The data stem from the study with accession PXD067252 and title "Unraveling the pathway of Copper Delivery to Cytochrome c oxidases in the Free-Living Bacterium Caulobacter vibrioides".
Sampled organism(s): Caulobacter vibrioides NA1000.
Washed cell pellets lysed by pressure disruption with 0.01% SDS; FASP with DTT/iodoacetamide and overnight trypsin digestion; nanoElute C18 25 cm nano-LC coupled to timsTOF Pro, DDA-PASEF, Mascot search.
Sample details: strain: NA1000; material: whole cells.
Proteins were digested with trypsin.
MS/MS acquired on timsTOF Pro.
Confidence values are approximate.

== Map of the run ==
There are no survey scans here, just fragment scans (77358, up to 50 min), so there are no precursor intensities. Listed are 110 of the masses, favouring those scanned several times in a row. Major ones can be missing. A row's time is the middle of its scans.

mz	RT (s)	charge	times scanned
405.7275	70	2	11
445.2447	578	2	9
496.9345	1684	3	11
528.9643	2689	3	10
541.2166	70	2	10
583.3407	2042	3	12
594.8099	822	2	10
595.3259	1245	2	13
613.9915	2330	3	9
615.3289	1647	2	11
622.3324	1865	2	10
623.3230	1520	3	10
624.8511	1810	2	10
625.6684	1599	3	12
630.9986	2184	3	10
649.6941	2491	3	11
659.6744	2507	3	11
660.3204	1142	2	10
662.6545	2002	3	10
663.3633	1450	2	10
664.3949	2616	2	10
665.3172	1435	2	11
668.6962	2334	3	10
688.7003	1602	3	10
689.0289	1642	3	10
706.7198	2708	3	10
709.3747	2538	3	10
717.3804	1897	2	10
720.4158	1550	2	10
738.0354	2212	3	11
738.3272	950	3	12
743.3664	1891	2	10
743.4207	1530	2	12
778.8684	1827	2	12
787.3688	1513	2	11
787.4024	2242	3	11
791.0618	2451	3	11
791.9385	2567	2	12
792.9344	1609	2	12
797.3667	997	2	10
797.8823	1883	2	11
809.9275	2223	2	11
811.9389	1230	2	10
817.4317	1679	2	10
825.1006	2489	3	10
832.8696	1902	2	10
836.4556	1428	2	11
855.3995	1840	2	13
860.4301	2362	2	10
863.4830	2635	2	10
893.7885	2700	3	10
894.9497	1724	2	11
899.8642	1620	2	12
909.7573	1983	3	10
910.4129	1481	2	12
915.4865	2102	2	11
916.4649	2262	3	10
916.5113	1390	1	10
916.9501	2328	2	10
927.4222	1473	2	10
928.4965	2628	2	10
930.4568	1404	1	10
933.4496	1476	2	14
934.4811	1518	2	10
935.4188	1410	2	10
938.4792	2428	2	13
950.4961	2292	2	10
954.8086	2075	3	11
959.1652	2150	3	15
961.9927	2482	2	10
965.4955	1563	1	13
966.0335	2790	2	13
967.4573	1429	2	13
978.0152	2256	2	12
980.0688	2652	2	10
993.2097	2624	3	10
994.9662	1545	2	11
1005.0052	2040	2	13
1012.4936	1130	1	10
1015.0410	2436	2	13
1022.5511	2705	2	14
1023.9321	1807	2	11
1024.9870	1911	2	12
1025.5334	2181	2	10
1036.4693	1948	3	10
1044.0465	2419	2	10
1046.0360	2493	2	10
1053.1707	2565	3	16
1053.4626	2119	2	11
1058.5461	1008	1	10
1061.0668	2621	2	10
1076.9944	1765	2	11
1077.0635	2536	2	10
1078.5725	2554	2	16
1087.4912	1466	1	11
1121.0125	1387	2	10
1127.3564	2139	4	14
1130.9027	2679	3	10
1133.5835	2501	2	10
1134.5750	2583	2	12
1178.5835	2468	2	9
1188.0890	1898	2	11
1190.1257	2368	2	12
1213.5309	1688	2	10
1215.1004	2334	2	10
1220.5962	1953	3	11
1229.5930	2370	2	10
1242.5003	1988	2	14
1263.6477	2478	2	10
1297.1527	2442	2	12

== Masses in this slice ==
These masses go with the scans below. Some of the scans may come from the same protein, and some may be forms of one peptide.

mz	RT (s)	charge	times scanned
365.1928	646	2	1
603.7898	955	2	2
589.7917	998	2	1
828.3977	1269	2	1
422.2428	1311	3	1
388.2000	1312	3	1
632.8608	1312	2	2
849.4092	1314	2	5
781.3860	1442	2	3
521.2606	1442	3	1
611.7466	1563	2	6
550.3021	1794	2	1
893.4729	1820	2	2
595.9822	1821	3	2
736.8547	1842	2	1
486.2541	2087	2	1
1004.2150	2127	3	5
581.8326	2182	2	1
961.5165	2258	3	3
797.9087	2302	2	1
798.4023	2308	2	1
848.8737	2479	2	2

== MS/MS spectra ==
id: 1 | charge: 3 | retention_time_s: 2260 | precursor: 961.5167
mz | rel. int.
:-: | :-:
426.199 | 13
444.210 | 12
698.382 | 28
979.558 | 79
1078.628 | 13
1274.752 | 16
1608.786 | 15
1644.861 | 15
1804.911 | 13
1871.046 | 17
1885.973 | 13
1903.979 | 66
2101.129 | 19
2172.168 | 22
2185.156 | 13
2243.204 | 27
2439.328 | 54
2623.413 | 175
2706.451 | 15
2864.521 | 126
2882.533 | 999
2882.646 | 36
Match: TGTPSPVAATEPVRDEPVVPAIPETPVR
Match confidence: strong
Other candidates: none found
From: NADH-quinone oxidoreductase subunit D (nuoD, A0A0H3C9C5)
Matched peaks: prec = 2882.533, y25 = 2623.413, y9 = 979.558, b19 = 1903.979, y23 = 2439.328, y6 = 698.382, y21 = 2243.204, y20 = 2172.168, y19 = 2101.129, y17 = 1871.046, y12 = 1274.752, y26-18 = 2706.451, b16 = 1608.786, b18 = 1804.911, b22 = 2185.156, y10 = 1078.628, b19-18 = 1885.973, b5-18 = 426.199, b5 = 444.210

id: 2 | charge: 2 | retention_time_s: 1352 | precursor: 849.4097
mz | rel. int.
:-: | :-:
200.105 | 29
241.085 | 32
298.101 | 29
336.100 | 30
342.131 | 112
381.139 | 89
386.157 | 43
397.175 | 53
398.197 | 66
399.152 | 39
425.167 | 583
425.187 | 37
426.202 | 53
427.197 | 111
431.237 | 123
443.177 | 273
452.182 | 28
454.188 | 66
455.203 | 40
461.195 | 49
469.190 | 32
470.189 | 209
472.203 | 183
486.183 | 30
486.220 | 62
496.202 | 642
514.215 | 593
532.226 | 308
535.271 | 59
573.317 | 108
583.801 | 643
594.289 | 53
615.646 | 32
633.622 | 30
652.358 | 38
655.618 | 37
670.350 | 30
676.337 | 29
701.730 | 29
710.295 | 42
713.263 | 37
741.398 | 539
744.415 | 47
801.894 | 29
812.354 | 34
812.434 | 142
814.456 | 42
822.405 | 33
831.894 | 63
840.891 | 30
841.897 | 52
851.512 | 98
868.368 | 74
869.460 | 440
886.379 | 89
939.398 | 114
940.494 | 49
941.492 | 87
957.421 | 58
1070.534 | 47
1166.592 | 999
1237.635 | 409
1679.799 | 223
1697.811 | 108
Match: [Acetyl]-TDTTAPEAGAPAAAAGGAR
Match confidence: very strong
Other candidates: none found
From: Small ribosomal subunit protein bS18 (rpsR, B8GVN5)
Matched peaks: y14 = 1166.592, y14^2 = 583.801, b5-18 = 514.215, y9 = 741.398, y11 = 869.460, y15 = 1237.635, b5 = 532.226, b4-18 = 443.177, y10 = 812.434, y5 = 431.237, b10-18 = 939.398, b3-18 = 342.131, y7 = 573.317, prec = 1697.811, b9 = 886.379, b9-18 = 868.368, y13^2 = 535.271, b10 = 957.421, internal-PEAGA = 426.202, b4 = 461.195, y12 = 940.494, b2-18 = 241.085, prec-17^2 = 840.891, internal-AGA = 200.105

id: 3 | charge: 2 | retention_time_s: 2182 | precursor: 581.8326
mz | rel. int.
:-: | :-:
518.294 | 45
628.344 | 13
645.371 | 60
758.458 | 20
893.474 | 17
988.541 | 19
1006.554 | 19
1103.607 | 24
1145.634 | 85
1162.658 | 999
Match: RLFLDLTER
Match confidence: strong
Other candidates: none found
From: Uncharacterized protein (CCNA_01480, A0A0H3C815)
Matched peaks: prec = 1162.658, b5 = 645.371, y4 = 518.294, b6 = 758.458, b8 = 988.541, y8 = 1006.554, y7 = 893.474, b5-17 = 628.344

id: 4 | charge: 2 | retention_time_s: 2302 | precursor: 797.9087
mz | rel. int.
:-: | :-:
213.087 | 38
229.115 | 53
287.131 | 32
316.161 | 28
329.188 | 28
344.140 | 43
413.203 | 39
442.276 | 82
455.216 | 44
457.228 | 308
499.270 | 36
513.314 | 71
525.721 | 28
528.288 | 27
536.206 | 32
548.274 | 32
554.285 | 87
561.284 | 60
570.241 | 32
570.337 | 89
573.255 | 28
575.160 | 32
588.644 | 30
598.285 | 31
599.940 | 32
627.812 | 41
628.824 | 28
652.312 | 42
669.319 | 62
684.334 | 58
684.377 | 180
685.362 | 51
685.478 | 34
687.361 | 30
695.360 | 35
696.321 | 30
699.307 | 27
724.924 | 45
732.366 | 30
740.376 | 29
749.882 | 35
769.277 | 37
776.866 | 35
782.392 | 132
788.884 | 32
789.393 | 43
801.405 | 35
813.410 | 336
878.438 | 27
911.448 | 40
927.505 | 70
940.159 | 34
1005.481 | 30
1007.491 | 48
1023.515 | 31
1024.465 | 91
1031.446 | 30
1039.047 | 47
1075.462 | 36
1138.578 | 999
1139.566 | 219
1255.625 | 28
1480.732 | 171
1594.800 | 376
Match: IDLDPDIENGAGRIP
Match confidence: very strong
Other candidates: none found
From: Uncharacterized protein (CCNA_01480, A0A0H3C815)
Matched peaks: y11 = 1138.578, prec = 1594.800, y8 = 813.410, b4 = 457.228, y7 = 684.377, b7 = 782.392, y6 = 570.337, b5 = 554.285, y4 = 442.276, y5 = 513.314, b6 = 669.319, y11-17^2 = 561.284, b2 = 229.115, internal-PDIE = 455.216, prec-17^2 = 789.393, b8 = 911.448, internal-DP = 213.087, y10-18 = 1023.515, y14-18^2 = 732.366, b14^2 = 740.376

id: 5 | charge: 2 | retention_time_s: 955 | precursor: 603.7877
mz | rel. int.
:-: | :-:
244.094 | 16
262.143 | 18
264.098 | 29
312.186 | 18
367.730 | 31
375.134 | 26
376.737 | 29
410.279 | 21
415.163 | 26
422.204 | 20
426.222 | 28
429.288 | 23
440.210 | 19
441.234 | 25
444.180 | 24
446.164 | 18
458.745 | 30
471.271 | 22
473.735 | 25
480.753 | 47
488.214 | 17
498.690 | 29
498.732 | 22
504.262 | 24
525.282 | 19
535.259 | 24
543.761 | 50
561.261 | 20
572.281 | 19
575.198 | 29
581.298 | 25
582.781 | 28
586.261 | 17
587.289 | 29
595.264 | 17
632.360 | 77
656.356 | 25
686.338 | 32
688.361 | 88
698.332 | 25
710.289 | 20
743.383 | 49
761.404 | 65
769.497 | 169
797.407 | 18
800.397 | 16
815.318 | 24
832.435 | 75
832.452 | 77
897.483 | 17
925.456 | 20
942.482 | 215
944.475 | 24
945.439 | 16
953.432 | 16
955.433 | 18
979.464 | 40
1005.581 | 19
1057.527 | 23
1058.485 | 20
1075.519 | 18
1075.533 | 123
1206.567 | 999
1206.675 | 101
Match: MDQAEKELDK
Match confidence: very strong
Other candidates: none found
From: Uncharacterized protein (CCNA_02852, A0A0H3CA54)
Matched peaks: prec = 1206.567, y8-18 = 942.482, y9 = 1075.533, y5 = 632.360, y7 = 832.435, y6 = 761.404, y6-18 = 743.383, y8^2 = 480.753, b3 = 375.134, y4 = 504.262, b7-17 = 815.318, y9-18 = 1057.527, y9-17 = 1058.485, y2 = 262.143, b4 = 446.164, prec-17^2 = 595.264, b8 = 945.439

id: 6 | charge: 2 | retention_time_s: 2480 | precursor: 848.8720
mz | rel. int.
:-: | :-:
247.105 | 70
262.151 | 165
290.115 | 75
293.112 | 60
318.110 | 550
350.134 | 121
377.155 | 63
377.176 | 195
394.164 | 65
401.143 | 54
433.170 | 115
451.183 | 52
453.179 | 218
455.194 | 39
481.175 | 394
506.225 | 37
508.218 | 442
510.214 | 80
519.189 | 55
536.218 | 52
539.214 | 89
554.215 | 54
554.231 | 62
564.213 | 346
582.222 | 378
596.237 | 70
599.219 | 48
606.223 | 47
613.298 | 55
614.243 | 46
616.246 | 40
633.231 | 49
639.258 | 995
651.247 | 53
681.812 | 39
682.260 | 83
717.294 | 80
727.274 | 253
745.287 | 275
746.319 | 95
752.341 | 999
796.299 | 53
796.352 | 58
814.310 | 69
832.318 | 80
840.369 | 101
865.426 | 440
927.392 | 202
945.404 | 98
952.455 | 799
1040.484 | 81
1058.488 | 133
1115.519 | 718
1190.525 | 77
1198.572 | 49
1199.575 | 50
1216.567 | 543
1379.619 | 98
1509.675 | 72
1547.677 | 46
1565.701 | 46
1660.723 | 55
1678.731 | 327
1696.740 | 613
Match: MGEYTYSLLMMDSR
Match confidence: very strong
Other candidates: none found
From: Uncharacterized protein (CCNA_01480, A0A0H3C815)
Matched peaks: y6 = 752.341, y5 = 639.258, y8 = 952.455, y9 = 1115.519, prec = 1696.740, b3 = 318.110, y10 = 1216.567, y4 = 508.218, y7 = 865.426, b4 = 481.175, b5 = 582.222, b5-18 = 564.213, b6 = 745.287, b6-18 = 727.274, a4 = 453.179, b8-18 = 927.392, y3 = 377.176, y2 = 262.151, b9 = 1058.488, internal-GEY = 350.134, y11 = 1379.619, b8 = 945.404, y12-17^2 = 746.319, b9-18 = 1040.484, b7 = 832.318, a6 = 717.294, a3 = 290.115, b7-18 = 814.310, a5 = 554.231, internal-EY = 293.112, internal-GEYT = 451.183, y13-18 = 1547.677, y13 = 1565.701, y11-17^2 = 681.812

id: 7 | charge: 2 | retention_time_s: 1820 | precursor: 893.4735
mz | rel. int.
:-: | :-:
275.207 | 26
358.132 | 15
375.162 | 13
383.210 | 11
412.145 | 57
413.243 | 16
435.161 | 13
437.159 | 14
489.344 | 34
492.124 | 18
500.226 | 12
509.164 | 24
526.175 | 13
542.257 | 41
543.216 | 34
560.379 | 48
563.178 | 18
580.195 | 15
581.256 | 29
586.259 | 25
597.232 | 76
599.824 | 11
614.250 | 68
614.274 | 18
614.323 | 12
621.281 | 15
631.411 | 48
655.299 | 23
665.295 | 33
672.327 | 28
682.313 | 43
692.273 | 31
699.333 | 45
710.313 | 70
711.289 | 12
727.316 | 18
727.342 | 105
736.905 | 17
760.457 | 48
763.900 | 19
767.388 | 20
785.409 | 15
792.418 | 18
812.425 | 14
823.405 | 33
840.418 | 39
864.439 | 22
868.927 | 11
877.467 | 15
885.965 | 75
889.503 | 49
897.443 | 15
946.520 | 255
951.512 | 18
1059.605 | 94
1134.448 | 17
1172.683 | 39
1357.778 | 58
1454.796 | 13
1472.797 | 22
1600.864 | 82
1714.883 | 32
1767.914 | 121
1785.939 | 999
Match: ANQDNALLGEEAATLKK
Match confidence: very strong
Other candidates: none found
From: Intermediate filament-like cell shape determinant creS (creS, A0A0H3CD98)
Matched peaks: prec = 1785.939, y9 = 946.520, b7 = 727.342, y10 = 1059.605, y15 = 1600.864, b6-17 = 597.232, b7-17 = 710.313, b6 = 614.250, y13 = 1357.778, b4-17 = 412.145, y8 = 889.503, y5 = 560.379, y7 = 760.457, y6 = 631.411, b8 = 840.418, y11 = 1172.683, y4 = 489.344, b5 = 543.216, b8-17 = 823.405, y16 = 1714.883, y2 = 275.207, a6 = 586.259, y14 = 1472.797, y15-17^2 = 792.418, y14^2 = 736.905, internal-LLGE = 413.243, b9 = 897.443, a8 = 812.425, y14-18 = 1454.796

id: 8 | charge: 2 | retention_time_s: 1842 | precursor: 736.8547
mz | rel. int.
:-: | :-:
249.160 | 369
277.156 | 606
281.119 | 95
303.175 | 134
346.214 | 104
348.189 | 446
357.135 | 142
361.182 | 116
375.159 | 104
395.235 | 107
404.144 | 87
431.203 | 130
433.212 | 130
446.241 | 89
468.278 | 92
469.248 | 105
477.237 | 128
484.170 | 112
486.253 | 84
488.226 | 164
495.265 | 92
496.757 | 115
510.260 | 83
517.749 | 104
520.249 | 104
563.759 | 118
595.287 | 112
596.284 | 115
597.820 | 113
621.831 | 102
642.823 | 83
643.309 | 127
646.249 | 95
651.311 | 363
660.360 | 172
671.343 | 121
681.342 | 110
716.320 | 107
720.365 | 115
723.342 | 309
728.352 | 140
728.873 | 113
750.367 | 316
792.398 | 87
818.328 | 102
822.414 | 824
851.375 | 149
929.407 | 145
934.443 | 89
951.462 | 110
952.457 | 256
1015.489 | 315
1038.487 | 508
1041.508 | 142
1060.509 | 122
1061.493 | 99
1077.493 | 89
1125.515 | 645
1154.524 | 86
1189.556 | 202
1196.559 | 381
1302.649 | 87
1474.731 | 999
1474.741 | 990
Match: YLASSEVSQFGER
Match confidence: very strong
Other candidates: none found
From: Uncharacterized protein (CCNA_02852, A0A0H3CA54)
Matched peaks: y7 = 822.414, y10 = 1125.515, b2 = 277.156, y9 = 1038.487, b3 = 348.189, y11 = 1196.559, a2 = 249.160, b6 = 651.311, b7 = 750.367, y6 = 723.342, prec-17^2 = 728.352, y3 = 361.182, y8 = 951.462, y8-17 = 934.443

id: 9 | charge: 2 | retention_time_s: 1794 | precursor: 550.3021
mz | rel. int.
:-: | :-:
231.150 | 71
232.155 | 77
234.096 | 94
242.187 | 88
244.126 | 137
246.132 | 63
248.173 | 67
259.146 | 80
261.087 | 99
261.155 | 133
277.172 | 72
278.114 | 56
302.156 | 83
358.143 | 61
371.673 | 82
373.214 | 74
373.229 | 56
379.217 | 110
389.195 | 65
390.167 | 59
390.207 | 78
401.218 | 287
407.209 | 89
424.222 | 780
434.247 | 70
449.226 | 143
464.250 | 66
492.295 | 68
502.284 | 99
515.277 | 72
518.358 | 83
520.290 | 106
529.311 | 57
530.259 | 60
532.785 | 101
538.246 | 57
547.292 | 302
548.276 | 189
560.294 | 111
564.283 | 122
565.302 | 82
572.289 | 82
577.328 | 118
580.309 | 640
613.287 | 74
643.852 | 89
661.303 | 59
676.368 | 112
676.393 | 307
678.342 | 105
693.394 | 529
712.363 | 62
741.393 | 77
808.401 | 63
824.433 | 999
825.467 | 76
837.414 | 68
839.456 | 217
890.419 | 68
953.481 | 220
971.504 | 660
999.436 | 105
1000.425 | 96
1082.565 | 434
Match: KFMLGVYNK
Match confidence: very strong
Other candidates: none found
From: Uncharacterized protein CC_3663 (CC_3663, Q9A2A3)
Matched peaks: y7 = 824.433, y3 = 424.222, y8 = 971.504, y5 = 580.309, y6 = 693.394, b6 = 676.393, b8 = 953.481, b7 = 839.456, y2-17 = 244.126, y2 = 261.155, b5 = 577.328, y6-17 = 676.368, b5-17 = 560.294, a3 = 379.217, b4 = 520.290, b4-18 = 502.284, b3 = 407.209, internal-MLG = 302.156, b2-17 = 259.146, a2 = 248.173, b3-18 = 389.195, internal-YN = 278.114

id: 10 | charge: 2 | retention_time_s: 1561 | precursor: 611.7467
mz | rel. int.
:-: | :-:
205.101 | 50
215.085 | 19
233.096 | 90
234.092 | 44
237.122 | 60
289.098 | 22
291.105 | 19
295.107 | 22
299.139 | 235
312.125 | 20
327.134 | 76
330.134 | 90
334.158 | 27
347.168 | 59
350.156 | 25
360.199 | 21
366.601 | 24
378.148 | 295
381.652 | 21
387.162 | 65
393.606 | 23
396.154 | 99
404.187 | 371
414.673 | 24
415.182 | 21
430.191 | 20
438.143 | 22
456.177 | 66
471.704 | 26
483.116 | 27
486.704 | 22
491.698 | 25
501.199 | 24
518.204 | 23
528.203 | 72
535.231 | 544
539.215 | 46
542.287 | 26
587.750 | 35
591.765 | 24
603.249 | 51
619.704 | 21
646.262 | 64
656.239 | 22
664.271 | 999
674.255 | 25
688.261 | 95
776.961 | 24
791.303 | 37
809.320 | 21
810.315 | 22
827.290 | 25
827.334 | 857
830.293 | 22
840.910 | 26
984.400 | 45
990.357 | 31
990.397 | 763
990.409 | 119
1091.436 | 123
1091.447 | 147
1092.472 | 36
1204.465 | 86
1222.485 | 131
Match: MTYYEMGGDR
Match confidence: very strong
Other candidates: none found
From: Uncharacterized protein CC_3663 (CC_3663, Q9A2A3)
Matched peaks: y6 = 664.271, y7 = 827.334, y8 = 990.397, y5 = 535.231, y4 = 404.187, b3-18 = 378.148, internal-YY-28 = 299.139, y9 = 1091.447, prec = 1222.485, b3 = 396.154, b5 = 688.261, b2 = 233.096, internal-YY = 327.134, internal-YYE = 456.177, y4-17 = 387.162, y6-18 = 646.262, y3 = 347.168, a2 = 205.101, y5-17 = 518.204, y8-18^2 = 486.704, y7-17 = 810.315, y7-18 = 809.320, b2-18 = 215.085

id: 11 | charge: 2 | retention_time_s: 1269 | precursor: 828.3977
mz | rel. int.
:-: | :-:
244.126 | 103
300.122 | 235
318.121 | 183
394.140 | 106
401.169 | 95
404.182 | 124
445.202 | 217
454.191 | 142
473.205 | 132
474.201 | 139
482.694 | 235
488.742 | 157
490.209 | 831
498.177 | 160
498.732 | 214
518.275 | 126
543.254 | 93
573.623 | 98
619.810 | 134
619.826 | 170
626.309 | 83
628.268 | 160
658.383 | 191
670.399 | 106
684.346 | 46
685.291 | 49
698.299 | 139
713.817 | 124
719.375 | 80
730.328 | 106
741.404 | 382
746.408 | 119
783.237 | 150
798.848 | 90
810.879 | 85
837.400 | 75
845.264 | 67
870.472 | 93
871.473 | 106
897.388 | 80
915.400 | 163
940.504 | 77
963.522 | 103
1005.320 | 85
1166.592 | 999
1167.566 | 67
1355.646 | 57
Compared with scan 2, this peptide measures about 42.02 Da lighter. Recurring here: scan 2's y9, y12 and y14. Shifted by that mass: scan 2's b5 to 490.209, b10 to 915.400.
Match: TDTTAPEAGAPAAAAGGAR
Match confidence: weak
Other candidates: none found
From: Small ribosomal subunit protein bS18 (rpsR, B8GVN5), if the peptide is right
Matched peaks: y14 = 1166.592, b5 = 490.209, y9 = 741.404, b3-18 = 300.122, b10 = 915.400, b7-18 = 698.299, b4-18 = 401.169, b10-18 = 897.388, y12 = 940.504

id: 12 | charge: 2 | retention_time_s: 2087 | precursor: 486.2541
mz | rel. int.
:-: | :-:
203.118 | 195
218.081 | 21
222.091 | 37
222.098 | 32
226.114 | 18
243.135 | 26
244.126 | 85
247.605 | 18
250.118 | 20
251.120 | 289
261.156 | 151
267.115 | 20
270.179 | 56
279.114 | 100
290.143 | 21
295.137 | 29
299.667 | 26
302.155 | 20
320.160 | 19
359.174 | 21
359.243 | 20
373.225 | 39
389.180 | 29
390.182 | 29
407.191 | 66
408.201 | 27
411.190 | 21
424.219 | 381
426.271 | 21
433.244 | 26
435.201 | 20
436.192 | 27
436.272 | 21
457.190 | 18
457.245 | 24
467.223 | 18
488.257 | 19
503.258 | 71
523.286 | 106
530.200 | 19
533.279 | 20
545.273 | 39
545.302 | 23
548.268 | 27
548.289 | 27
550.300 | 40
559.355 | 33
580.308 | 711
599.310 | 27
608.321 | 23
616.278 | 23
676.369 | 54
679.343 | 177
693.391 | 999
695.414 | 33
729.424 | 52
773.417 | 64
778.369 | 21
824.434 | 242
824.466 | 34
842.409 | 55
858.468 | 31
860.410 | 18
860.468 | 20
Compared with scan 9, the neutral mass is about 128.10 Da lighter. Shared peaks include scan 9's y2, y3, y5, y6 and y7. Shifted by that mass: that scan's b3 to 279.114 (b2 here), b6 to 548.289 (b5 here).
Match: FMLGVYNK
Match confidence: very strong
Other candidates: none found
From: Uncharacterized protein CC_3663 (CC_3663, Q9A2A3)
Matched peaks: y6 = 693.391, y5 = 580.308, y3 = 424.219, a2 = 251.120, y7 = 824.434, y2 = 261.156, y4 = 523.286, b2 = 279.114, y2-17 = 244.126, y3-17 = 407.191, internal-LGV = 270.179, y6-17 = 676.369, b5 = 548.289, internal-LGVY = 433.244, internal-MLG = 302.155, internal-GVY = 320.160

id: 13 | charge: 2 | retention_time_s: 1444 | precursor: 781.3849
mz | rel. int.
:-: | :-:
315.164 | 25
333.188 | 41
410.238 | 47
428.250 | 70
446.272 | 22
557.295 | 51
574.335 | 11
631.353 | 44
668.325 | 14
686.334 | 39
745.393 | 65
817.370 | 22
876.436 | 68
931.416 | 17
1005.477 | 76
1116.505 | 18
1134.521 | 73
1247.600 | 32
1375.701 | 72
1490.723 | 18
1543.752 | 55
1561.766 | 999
Match: ADKLEEMNGQISAR
Match confidence: very strong
Other candidates: none found
From: Intermediate filament-like cell shape determinant creS (creS, A0A0H3CD98)
Matched peaks: prec = 1561.766, y9 = 1005.477, y10 = 1134.521, y12 = 1375.701, b4 = 428.250, y8 = 876.436, y7 = 745.393, b5 = 557.295, b4-18 = 410.238, y6 = 631.353, y3 = 333.188, b6 = 686.334, y11 = 1247.600, b3 = 315.164, y4 = 446.272, b7 = 817.370, b10 = 1116.505, y13 = 1490.723, b8 = 931.416, b6-18 = 668.325, y5 = 574.335

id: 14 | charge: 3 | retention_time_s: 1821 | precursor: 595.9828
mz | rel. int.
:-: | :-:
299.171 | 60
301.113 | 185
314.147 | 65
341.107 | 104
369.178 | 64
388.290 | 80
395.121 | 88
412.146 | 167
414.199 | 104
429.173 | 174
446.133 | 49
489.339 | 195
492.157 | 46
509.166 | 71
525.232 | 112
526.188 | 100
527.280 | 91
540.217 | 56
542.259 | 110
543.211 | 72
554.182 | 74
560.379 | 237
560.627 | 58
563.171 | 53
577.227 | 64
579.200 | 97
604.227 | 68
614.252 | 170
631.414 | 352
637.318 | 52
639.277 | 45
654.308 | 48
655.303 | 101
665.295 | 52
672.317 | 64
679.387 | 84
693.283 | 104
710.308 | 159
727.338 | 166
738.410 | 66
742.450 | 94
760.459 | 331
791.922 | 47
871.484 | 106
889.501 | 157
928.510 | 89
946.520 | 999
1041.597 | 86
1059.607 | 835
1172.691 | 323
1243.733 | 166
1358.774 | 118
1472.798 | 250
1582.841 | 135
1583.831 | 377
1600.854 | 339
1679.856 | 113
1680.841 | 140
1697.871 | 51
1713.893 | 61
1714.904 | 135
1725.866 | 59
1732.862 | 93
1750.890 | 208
Same neutral mass as scan 7, in a different charge state and at about the same time. Recurring here: scan 7's y7, y8, y9, y10, y11, y14, y15 and y16.
Match: ANQDNALLGEEAATLKK
Match confidence: very strong
Other candidates: none found
From: Intermediate filament-like cell shape determinant creS (creS, A0A0H3CD98)
Matched peaks: y9 = 946.520, y10 = 1059.607, y15-17 = 1583.831, y6 = 631.414, y15 = 1600.854, y7 = 760.459, y11 = 1172.691, y14 = 1472.798, y5 = 560.379, y4 = 489.339, internal-DNA = 301.113, b4 = 429.173, b6 = 614.252, b4-17 = 412.146, b7 = 727.338, y12 = 1243.733, b7-17 = 710.308, y8 = 889.501, y15-18 = 1582.841, y16 = 1714.904, y8-18 = 871.484, internal-DNAL = 414.199, b5-17 = 526.188, y7-18 = 742.450, y9-18 = 928.510, y10-18 = 1041.597, y13^2 = 679.387, y3 = 388.290, b5 = 543.211, b3 = 314.147, internal-NAL = 299.171, y16-17 = 1697.871, y15-18^2 = 791.922

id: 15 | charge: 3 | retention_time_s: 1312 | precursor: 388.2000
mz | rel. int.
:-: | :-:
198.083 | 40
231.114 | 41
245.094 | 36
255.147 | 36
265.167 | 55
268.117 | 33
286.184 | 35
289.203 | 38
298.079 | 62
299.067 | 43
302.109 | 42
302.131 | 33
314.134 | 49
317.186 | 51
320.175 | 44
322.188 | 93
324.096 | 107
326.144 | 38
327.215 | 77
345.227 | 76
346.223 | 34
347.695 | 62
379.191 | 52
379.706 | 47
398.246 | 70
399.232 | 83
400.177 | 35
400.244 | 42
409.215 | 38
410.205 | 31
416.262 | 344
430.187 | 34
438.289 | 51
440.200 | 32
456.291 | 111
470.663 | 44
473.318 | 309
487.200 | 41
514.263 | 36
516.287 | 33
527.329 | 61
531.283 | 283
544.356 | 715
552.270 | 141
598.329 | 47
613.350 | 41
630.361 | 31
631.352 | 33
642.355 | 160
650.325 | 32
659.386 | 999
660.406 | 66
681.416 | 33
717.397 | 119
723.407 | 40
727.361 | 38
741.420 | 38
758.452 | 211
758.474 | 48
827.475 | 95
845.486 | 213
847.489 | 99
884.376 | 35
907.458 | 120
Match: ADMSVDAGLRK
Match confidence: very strong
Other candidates: none found
From: Uncharacterized protein CC_3663 (CC_3663, Q9A2A3)
Matched peaks: y6 = 659.386, y5 = 544.356, y4 = 473.318, y8 = 845.486, y7 = 758.452, y6-17 = 642.355, y4-17 = 456.291, y8-18 = 827.475, internal-GLR = 327.215, y5-17 = 527.329, y7-17 = 741.420, y2-17 = 286.184

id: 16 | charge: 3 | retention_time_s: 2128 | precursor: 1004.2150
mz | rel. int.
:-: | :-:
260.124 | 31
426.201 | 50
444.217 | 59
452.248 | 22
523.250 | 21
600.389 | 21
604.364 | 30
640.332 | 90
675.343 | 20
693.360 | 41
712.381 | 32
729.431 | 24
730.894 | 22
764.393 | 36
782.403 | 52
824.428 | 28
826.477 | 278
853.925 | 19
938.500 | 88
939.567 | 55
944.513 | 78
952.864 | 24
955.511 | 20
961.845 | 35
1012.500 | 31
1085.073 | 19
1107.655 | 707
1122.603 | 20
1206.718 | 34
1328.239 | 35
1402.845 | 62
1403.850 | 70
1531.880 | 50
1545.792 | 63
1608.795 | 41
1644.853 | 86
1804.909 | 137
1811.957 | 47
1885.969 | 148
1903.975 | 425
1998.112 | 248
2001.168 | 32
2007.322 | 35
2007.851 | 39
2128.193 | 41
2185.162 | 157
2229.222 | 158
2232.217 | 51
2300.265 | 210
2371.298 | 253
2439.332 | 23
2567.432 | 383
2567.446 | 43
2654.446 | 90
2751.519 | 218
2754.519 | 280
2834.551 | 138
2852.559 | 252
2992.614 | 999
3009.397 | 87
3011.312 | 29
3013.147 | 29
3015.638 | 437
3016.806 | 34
Relative to scan 1, this peptide measures about 128.09 Da heavier. Shared peaks include that scan's b5, b16, b18, b19 and b22. Moved by the same mass: scan 1's y6 to 826.477 (y7 here), y9 to 1107.655 (y10 here), y10 to 1206.718 (y11 here), y12 to 1402.845 (y13 here), y19 to 2229.222 (y20 here).
Match: TGTPSPVAATEPVRDEPVVPAIPETPVRK
Match confidence: very strong
Other candidates: none found
From: NADH-quinone oxidoreductase subunit D (nuoD, A0A0H3C9C5)
Matched peaks: y10 = 1107.655, b19 = 1903.975, y24 = 2567.432, y7 = 826.477, y22 = 2371.298, y27 = 2852.559, y26 = 2751.519, y21 = 2300.265, y20 = 2229.222, b22 = 2185.162, b19-18 = 1885.969, y27-18 = 2834.551, b18 = 1804.909, b7 = 640.332, y25 = 2654.446, y13+i = 1403.850, y13 = 1402.845, b5 = 444.217, y8 = 939.567, b9 = 782.403, y14 = 1531.880, b5-18 = 426.201, y19 = 2128.193, b8-18 = 693.360, b16 = 1608.795, b9-18 = 764.393, y11 = 1206.718, b11 = 1012.500, b3 = 260.124, y6 = 729.431, internal-PSPVA = 452.248, b6-18 = 523.250, y5 = 600.389

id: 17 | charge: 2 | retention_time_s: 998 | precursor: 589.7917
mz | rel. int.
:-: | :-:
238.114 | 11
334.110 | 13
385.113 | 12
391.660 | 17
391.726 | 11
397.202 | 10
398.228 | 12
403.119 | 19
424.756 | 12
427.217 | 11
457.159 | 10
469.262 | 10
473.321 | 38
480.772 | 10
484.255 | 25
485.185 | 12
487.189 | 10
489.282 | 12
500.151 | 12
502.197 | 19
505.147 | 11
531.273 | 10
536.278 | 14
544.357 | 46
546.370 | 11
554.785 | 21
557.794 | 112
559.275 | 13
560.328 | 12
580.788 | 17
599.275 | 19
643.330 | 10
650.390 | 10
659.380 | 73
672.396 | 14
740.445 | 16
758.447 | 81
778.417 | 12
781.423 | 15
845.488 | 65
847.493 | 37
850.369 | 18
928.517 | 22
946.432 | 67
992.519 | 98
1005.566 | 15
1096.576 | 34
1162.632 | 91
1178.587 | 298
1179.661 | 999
Relative to scan 15, the neutral mass is about 15.99 Da heavier. Recurring here: that scan's y4, y5, y6, y7 and y8.
Match: ADM[Oxidation]SVDAGLRK
Match confidence: strong
Other candidates: none found
From: Uncharacterized protein CC_3663 (CC_3663, Q9A2A3)
Matched peaks: prec = 1178.587, prec-64^2 = 557.794, y9 = 992.519, y7 = 758.447, y6 = 659.380, y8 = 845.488, y5 = 544.357, y4 = 473.321, y9-64 = 928.517, b5-18 = 502.197, prec-18^2 = 580.788, y7-18 = 740.445, b3 = 334.110

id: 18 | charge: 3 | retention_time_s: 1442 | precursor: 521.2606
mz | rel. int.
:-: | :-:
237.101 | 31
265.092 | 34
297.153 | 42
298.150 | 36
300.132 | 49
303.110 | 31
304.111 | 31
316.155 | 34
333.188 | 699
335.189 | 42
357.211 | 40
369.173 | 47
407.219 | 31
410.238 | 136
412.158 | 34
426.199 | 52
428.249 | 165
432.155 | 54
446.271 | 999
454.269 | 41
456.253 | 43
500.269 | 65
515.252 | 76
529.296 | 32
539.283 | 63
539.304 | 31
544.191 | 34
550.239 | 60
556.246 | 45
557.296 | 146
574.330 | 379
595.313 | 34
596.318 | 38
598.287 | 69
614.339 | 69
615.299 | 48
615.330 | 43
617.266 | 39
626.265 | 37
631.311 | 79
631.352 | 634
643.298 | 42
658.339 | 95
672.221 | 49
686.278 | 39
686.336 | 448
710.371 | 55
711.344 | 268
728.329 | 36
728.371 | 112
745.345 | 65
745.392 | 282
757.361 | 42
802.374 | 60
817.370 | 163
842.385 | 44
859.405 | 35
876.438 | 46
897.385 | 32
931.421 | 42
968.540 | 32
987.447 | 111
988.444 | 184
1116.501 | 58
The same neutral mass as scan 13, in a different charge state and at about the same time. Recurring here: that scan's b8, b10, y3, y4, y5, y6, y7 and y8.
Match: ADKLEEMNGQISAR
Match confidence: very strong
Other candidates: none found
From: Intermediate filament-like cell shape determinant creS (creS, A0A0H3CD98)
Matched peaks: y4 = 446.271, y3 = 333.188, y6 = 631.352, b6 = 686.336, y5 = 574.330, y7 = 745.392, b9 = 988.444, b4 = 428.249, b7 = 817.370, b5 = 557.296, b4-18 = 410.238, y7-17 = 728.371, a6 = 658.339, prec-18^3 = 515.252, internal-KLEE = 500.269, b5-18 = 539.283, b10-17^2 = 550.239, b10 = 1116.501, internal-EMNG = 432.155, internal-NGQ = 300.132, b11^2 = 615.299, y8 = 876.438, b3-18 = 297.153, b8 = 931.421, internal-DKL = 357.211, y8-17 = 859.405, a5 = 529.296, internal-MNG = 303.110

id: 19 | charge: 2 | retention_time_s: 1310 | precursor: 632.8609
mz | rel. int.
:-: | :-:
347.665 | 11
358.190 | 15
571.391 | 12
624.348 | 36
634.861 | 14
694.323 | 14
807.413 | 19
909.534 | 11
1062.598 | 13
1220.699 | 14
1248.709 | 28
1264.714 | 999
Match: RAEHAELIAVR
Match confidence: weak
Other candidates: none found
From: Intermediate filament-like cell shape determinant creS (creS, A0A0H3CD98), if the peptide is right
Matched peaks: prec = 1264.714, prec-17^2 = 624.348, b7 = 807.413, b6 = 694.323, y5 = 571.391, b6^2 = 347.665

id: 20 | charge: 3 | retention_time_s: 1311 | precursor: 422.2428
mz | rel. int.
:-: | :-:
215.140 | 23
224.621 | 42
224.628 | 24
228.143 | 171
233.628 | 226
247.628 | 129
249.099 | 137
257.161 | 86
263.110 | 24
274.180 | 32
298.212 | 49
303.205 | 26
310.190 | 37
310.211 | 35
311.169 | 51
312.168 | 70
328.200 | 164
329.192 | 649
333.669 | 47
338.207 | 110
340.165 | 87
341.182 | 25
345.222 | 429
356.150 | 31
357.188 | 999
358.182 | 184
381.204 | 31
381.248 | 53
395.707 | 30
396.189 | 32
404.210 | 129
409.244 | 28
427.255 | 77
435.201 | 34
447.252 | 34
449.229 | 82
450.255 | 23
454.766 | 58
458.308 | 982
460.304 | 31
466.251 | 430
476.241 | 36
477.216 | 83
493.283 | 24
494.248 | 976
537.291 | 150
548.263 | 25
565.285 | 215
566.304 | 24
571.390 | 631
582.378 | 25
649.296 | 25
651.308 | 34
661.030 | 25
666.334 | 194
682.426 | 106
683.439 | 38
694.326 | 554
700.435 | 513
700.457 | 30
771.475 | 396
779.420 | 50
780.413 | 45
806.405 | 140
Match: RAEHAELIAVR
Match confidence: very strong
Other candidates: none found
From: Intermediate filament-like cell shape determinant creS (creS, A0A0H3CD98)
Matched peaks: b3 = 357.188, y4 = 458.308, b4 = 494.248, a3 = 329.192, y5 = 571.390, b6 = 694.326, y6 = 700.435, a4 = 466.251, y3 = 345.222, y7 = 771.475, b5 = 565.285, a6 = 666.334, b2 = 228.143, y3-17 = 328.200, b10-17^2 = 537.291, b4^2 = 247.628, b7^2 = 404.210, y6-18 = 682.426, b3-17 = 340.165, y2-17 = 257.161, b4-17 = 477.216, internal-AELI = 427.255, y8^2 = 454.766, internal-LIA = 298.212, b4-18 = 476.241, b5-17 = 548.263

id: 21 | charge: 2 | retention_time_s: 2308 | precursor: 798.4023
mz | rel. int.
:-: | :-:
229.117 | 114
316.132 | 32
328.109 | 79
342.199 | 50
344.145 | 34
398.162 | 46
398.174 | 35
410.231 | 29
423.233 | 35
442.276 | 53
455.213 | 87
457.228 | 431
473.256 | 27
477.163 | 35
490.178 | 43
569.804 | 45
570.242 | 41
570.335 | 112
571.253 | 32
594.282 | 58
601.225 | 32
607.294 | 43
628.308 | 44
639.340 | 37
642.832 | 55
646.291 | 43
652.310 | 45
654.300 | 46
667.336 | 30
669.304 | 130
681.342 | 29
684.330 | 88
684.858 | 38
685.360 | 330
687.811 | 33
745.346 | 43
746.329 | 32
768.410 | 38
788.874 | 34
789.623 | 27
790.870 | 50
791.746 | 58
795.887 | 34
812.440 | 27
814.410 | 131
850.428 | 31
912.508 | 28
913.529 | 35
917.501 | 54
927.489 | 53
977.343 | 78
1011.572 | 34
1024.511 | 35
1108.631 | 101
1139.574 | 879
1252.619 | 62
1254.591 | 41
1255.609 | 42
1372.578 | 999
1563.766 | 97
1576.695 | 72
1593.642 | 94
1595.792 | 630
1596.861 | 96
Relative to scan 4, this peptide measures about 0.99 Da heavier. Recurring here: scan 4's b2, b4, b6, y4 and y6. Shifted by that mass: that scan's y7 to 685.360, y8 to 814.410, y11 to 1139.574.
Match: IDLDPDIEN[Deamidated]GAGRIP
Match confidence: very strong
Other candidates: none found
From: Uncharacterized protein (CCNA_01480, A0A0H3C815)
Matched peaks: y11 = 1139.574, prec = 1595.792, b4 = 457.228, y7 = 685.360, y8 = 814.410, b6 = 669.304, b2 = 229.117, y6 = 570.335, b13^2 = 684.330, internal-PDIE = 455.213, y9 = 927.489, y4 = 442.276, b3 = 342.199, internal-PDIEN[Deamidated] = 570.242, y12 = 1254.591, y10-18 = 1024.511, internal-DLD = 344.145

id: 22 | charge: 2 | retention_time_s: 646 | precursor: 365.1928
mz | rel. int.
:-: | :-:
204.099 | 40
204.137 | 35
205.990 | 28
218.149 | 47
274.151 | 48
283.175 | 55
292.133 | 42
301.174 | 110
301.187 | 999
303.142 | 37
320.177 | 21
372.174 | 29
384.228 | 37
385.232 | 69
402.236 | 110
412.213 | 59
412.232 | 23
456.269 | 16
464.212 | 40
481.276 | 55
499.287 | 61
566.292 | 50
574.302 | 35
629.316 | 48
Match: TEPTPGK
Match confidence: strong
Other candidates: none found
From: Uncharacterized protein (CCNA_01480, A0A0H3C815)
Matched peaks: y3 = 301.187, y4 = 402.236, y5 = 499.287, y3-18 = 283.175, y5-18 = 481.276, y4-18 = 384.228, y2 = 204.137

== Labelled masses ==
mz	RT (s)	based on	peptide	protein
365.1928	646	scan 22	TEPTPGK	Uncharacterized protein (A0A0H3C815)
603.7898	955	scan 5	MDQAEKELDK	Uncharacterized protein (A0A0H3CA54)
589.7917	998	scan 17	ADM[Oxidation]SVDAGLRK	CC_3663
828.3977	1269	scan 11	TDTTAPEAGAPAAAAGGAR (uncertain)	rpsR, if the peptide is right
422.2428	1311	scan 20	RAEHAELIAVR	creS
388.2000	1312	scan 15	ADMSVDAGLRK	CC_3663
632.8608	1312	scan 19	RAEHAELIAVR (uncertain)	creS, if the peptide is right
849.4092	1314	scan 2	[Acetyl]-TDTTAPEAGAPAAAAGGAR	rpsR
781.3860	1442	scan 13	ADKLEEMNGQISAR	creS
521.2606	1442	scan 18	ADKLEEMNGQISAR	creS
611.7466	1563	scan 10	MTYYEMGGDR	CC_3663
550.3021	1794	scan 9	KFMLGVYNK	CC_3663
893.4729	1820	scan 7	ANQDNALLGEEAATLKK	creS
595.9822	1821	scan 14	ANQDNALLGEEAATLKK	creS
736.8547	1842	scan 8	YLASSEVSQFGER	Uncharacterized protein (A0A0H3CA54)
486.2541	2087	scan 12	FMLGVYNK	CC_3663
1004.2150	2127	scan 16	TGTPSPVAATEPVRDEPVVPAIPETPVRK	nuoD
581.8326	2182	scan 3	RLFLDLTER	Uncharacterized protein (A0A0H3C815)
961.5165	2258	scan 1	TGTPSPVAATEPVRDEPVVPAIPETPVR	nuoD
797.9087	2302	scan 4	IDLDPDIENGAGRIP	Uncharacterized protein (A0A0H3C815)
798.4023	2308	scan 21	IDLDPDIEN[Deamidated]GAGRIP	Uncharacterized protein (A0A0H3C815)
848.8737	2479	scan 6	MGEYTYSLLMMDSR	Uncharacterized protein (A0A0H3C815)

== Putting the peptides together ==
- Scans 1 and 16: 2 peptides of NADH-quinone oxidoreductase subunit D (nuoD, A0A0H3C9C5). These scans cover residues 2-30 of its 416 residues.
- Scans 3, 4, 6, 21 and 22: 4 peptides of Uncharacterized protein (CCNA_01480, A0A0H3C815). These scans cover residues 2-8, 33-41, 104-117 and 121-135 of its 135 residues.
- Scans 5 and 8: 2 peptides of Uncharacterized protein (CCNA_02852, A0A0H3CA54). These scans cover residues 241-253 and 325-334 of its 456 residues.
- Scans 7, 13, 14, 18 and 20: 3 peptides of Intermediate filament-like cell shape determinant creS (creS, A0A0H3CD98). These scans cover residues 81-91, 202-218 and 294-307 of its 457 residues. Scan 19 may belong here too.
- Scans 9, 10, 12, 15 and 17: 4 peptides of Uncharacterized protein CC_3663 (CC_3663, Q9A2A3). These scans cover residues 17-35 and 207-216 of its 250 residues.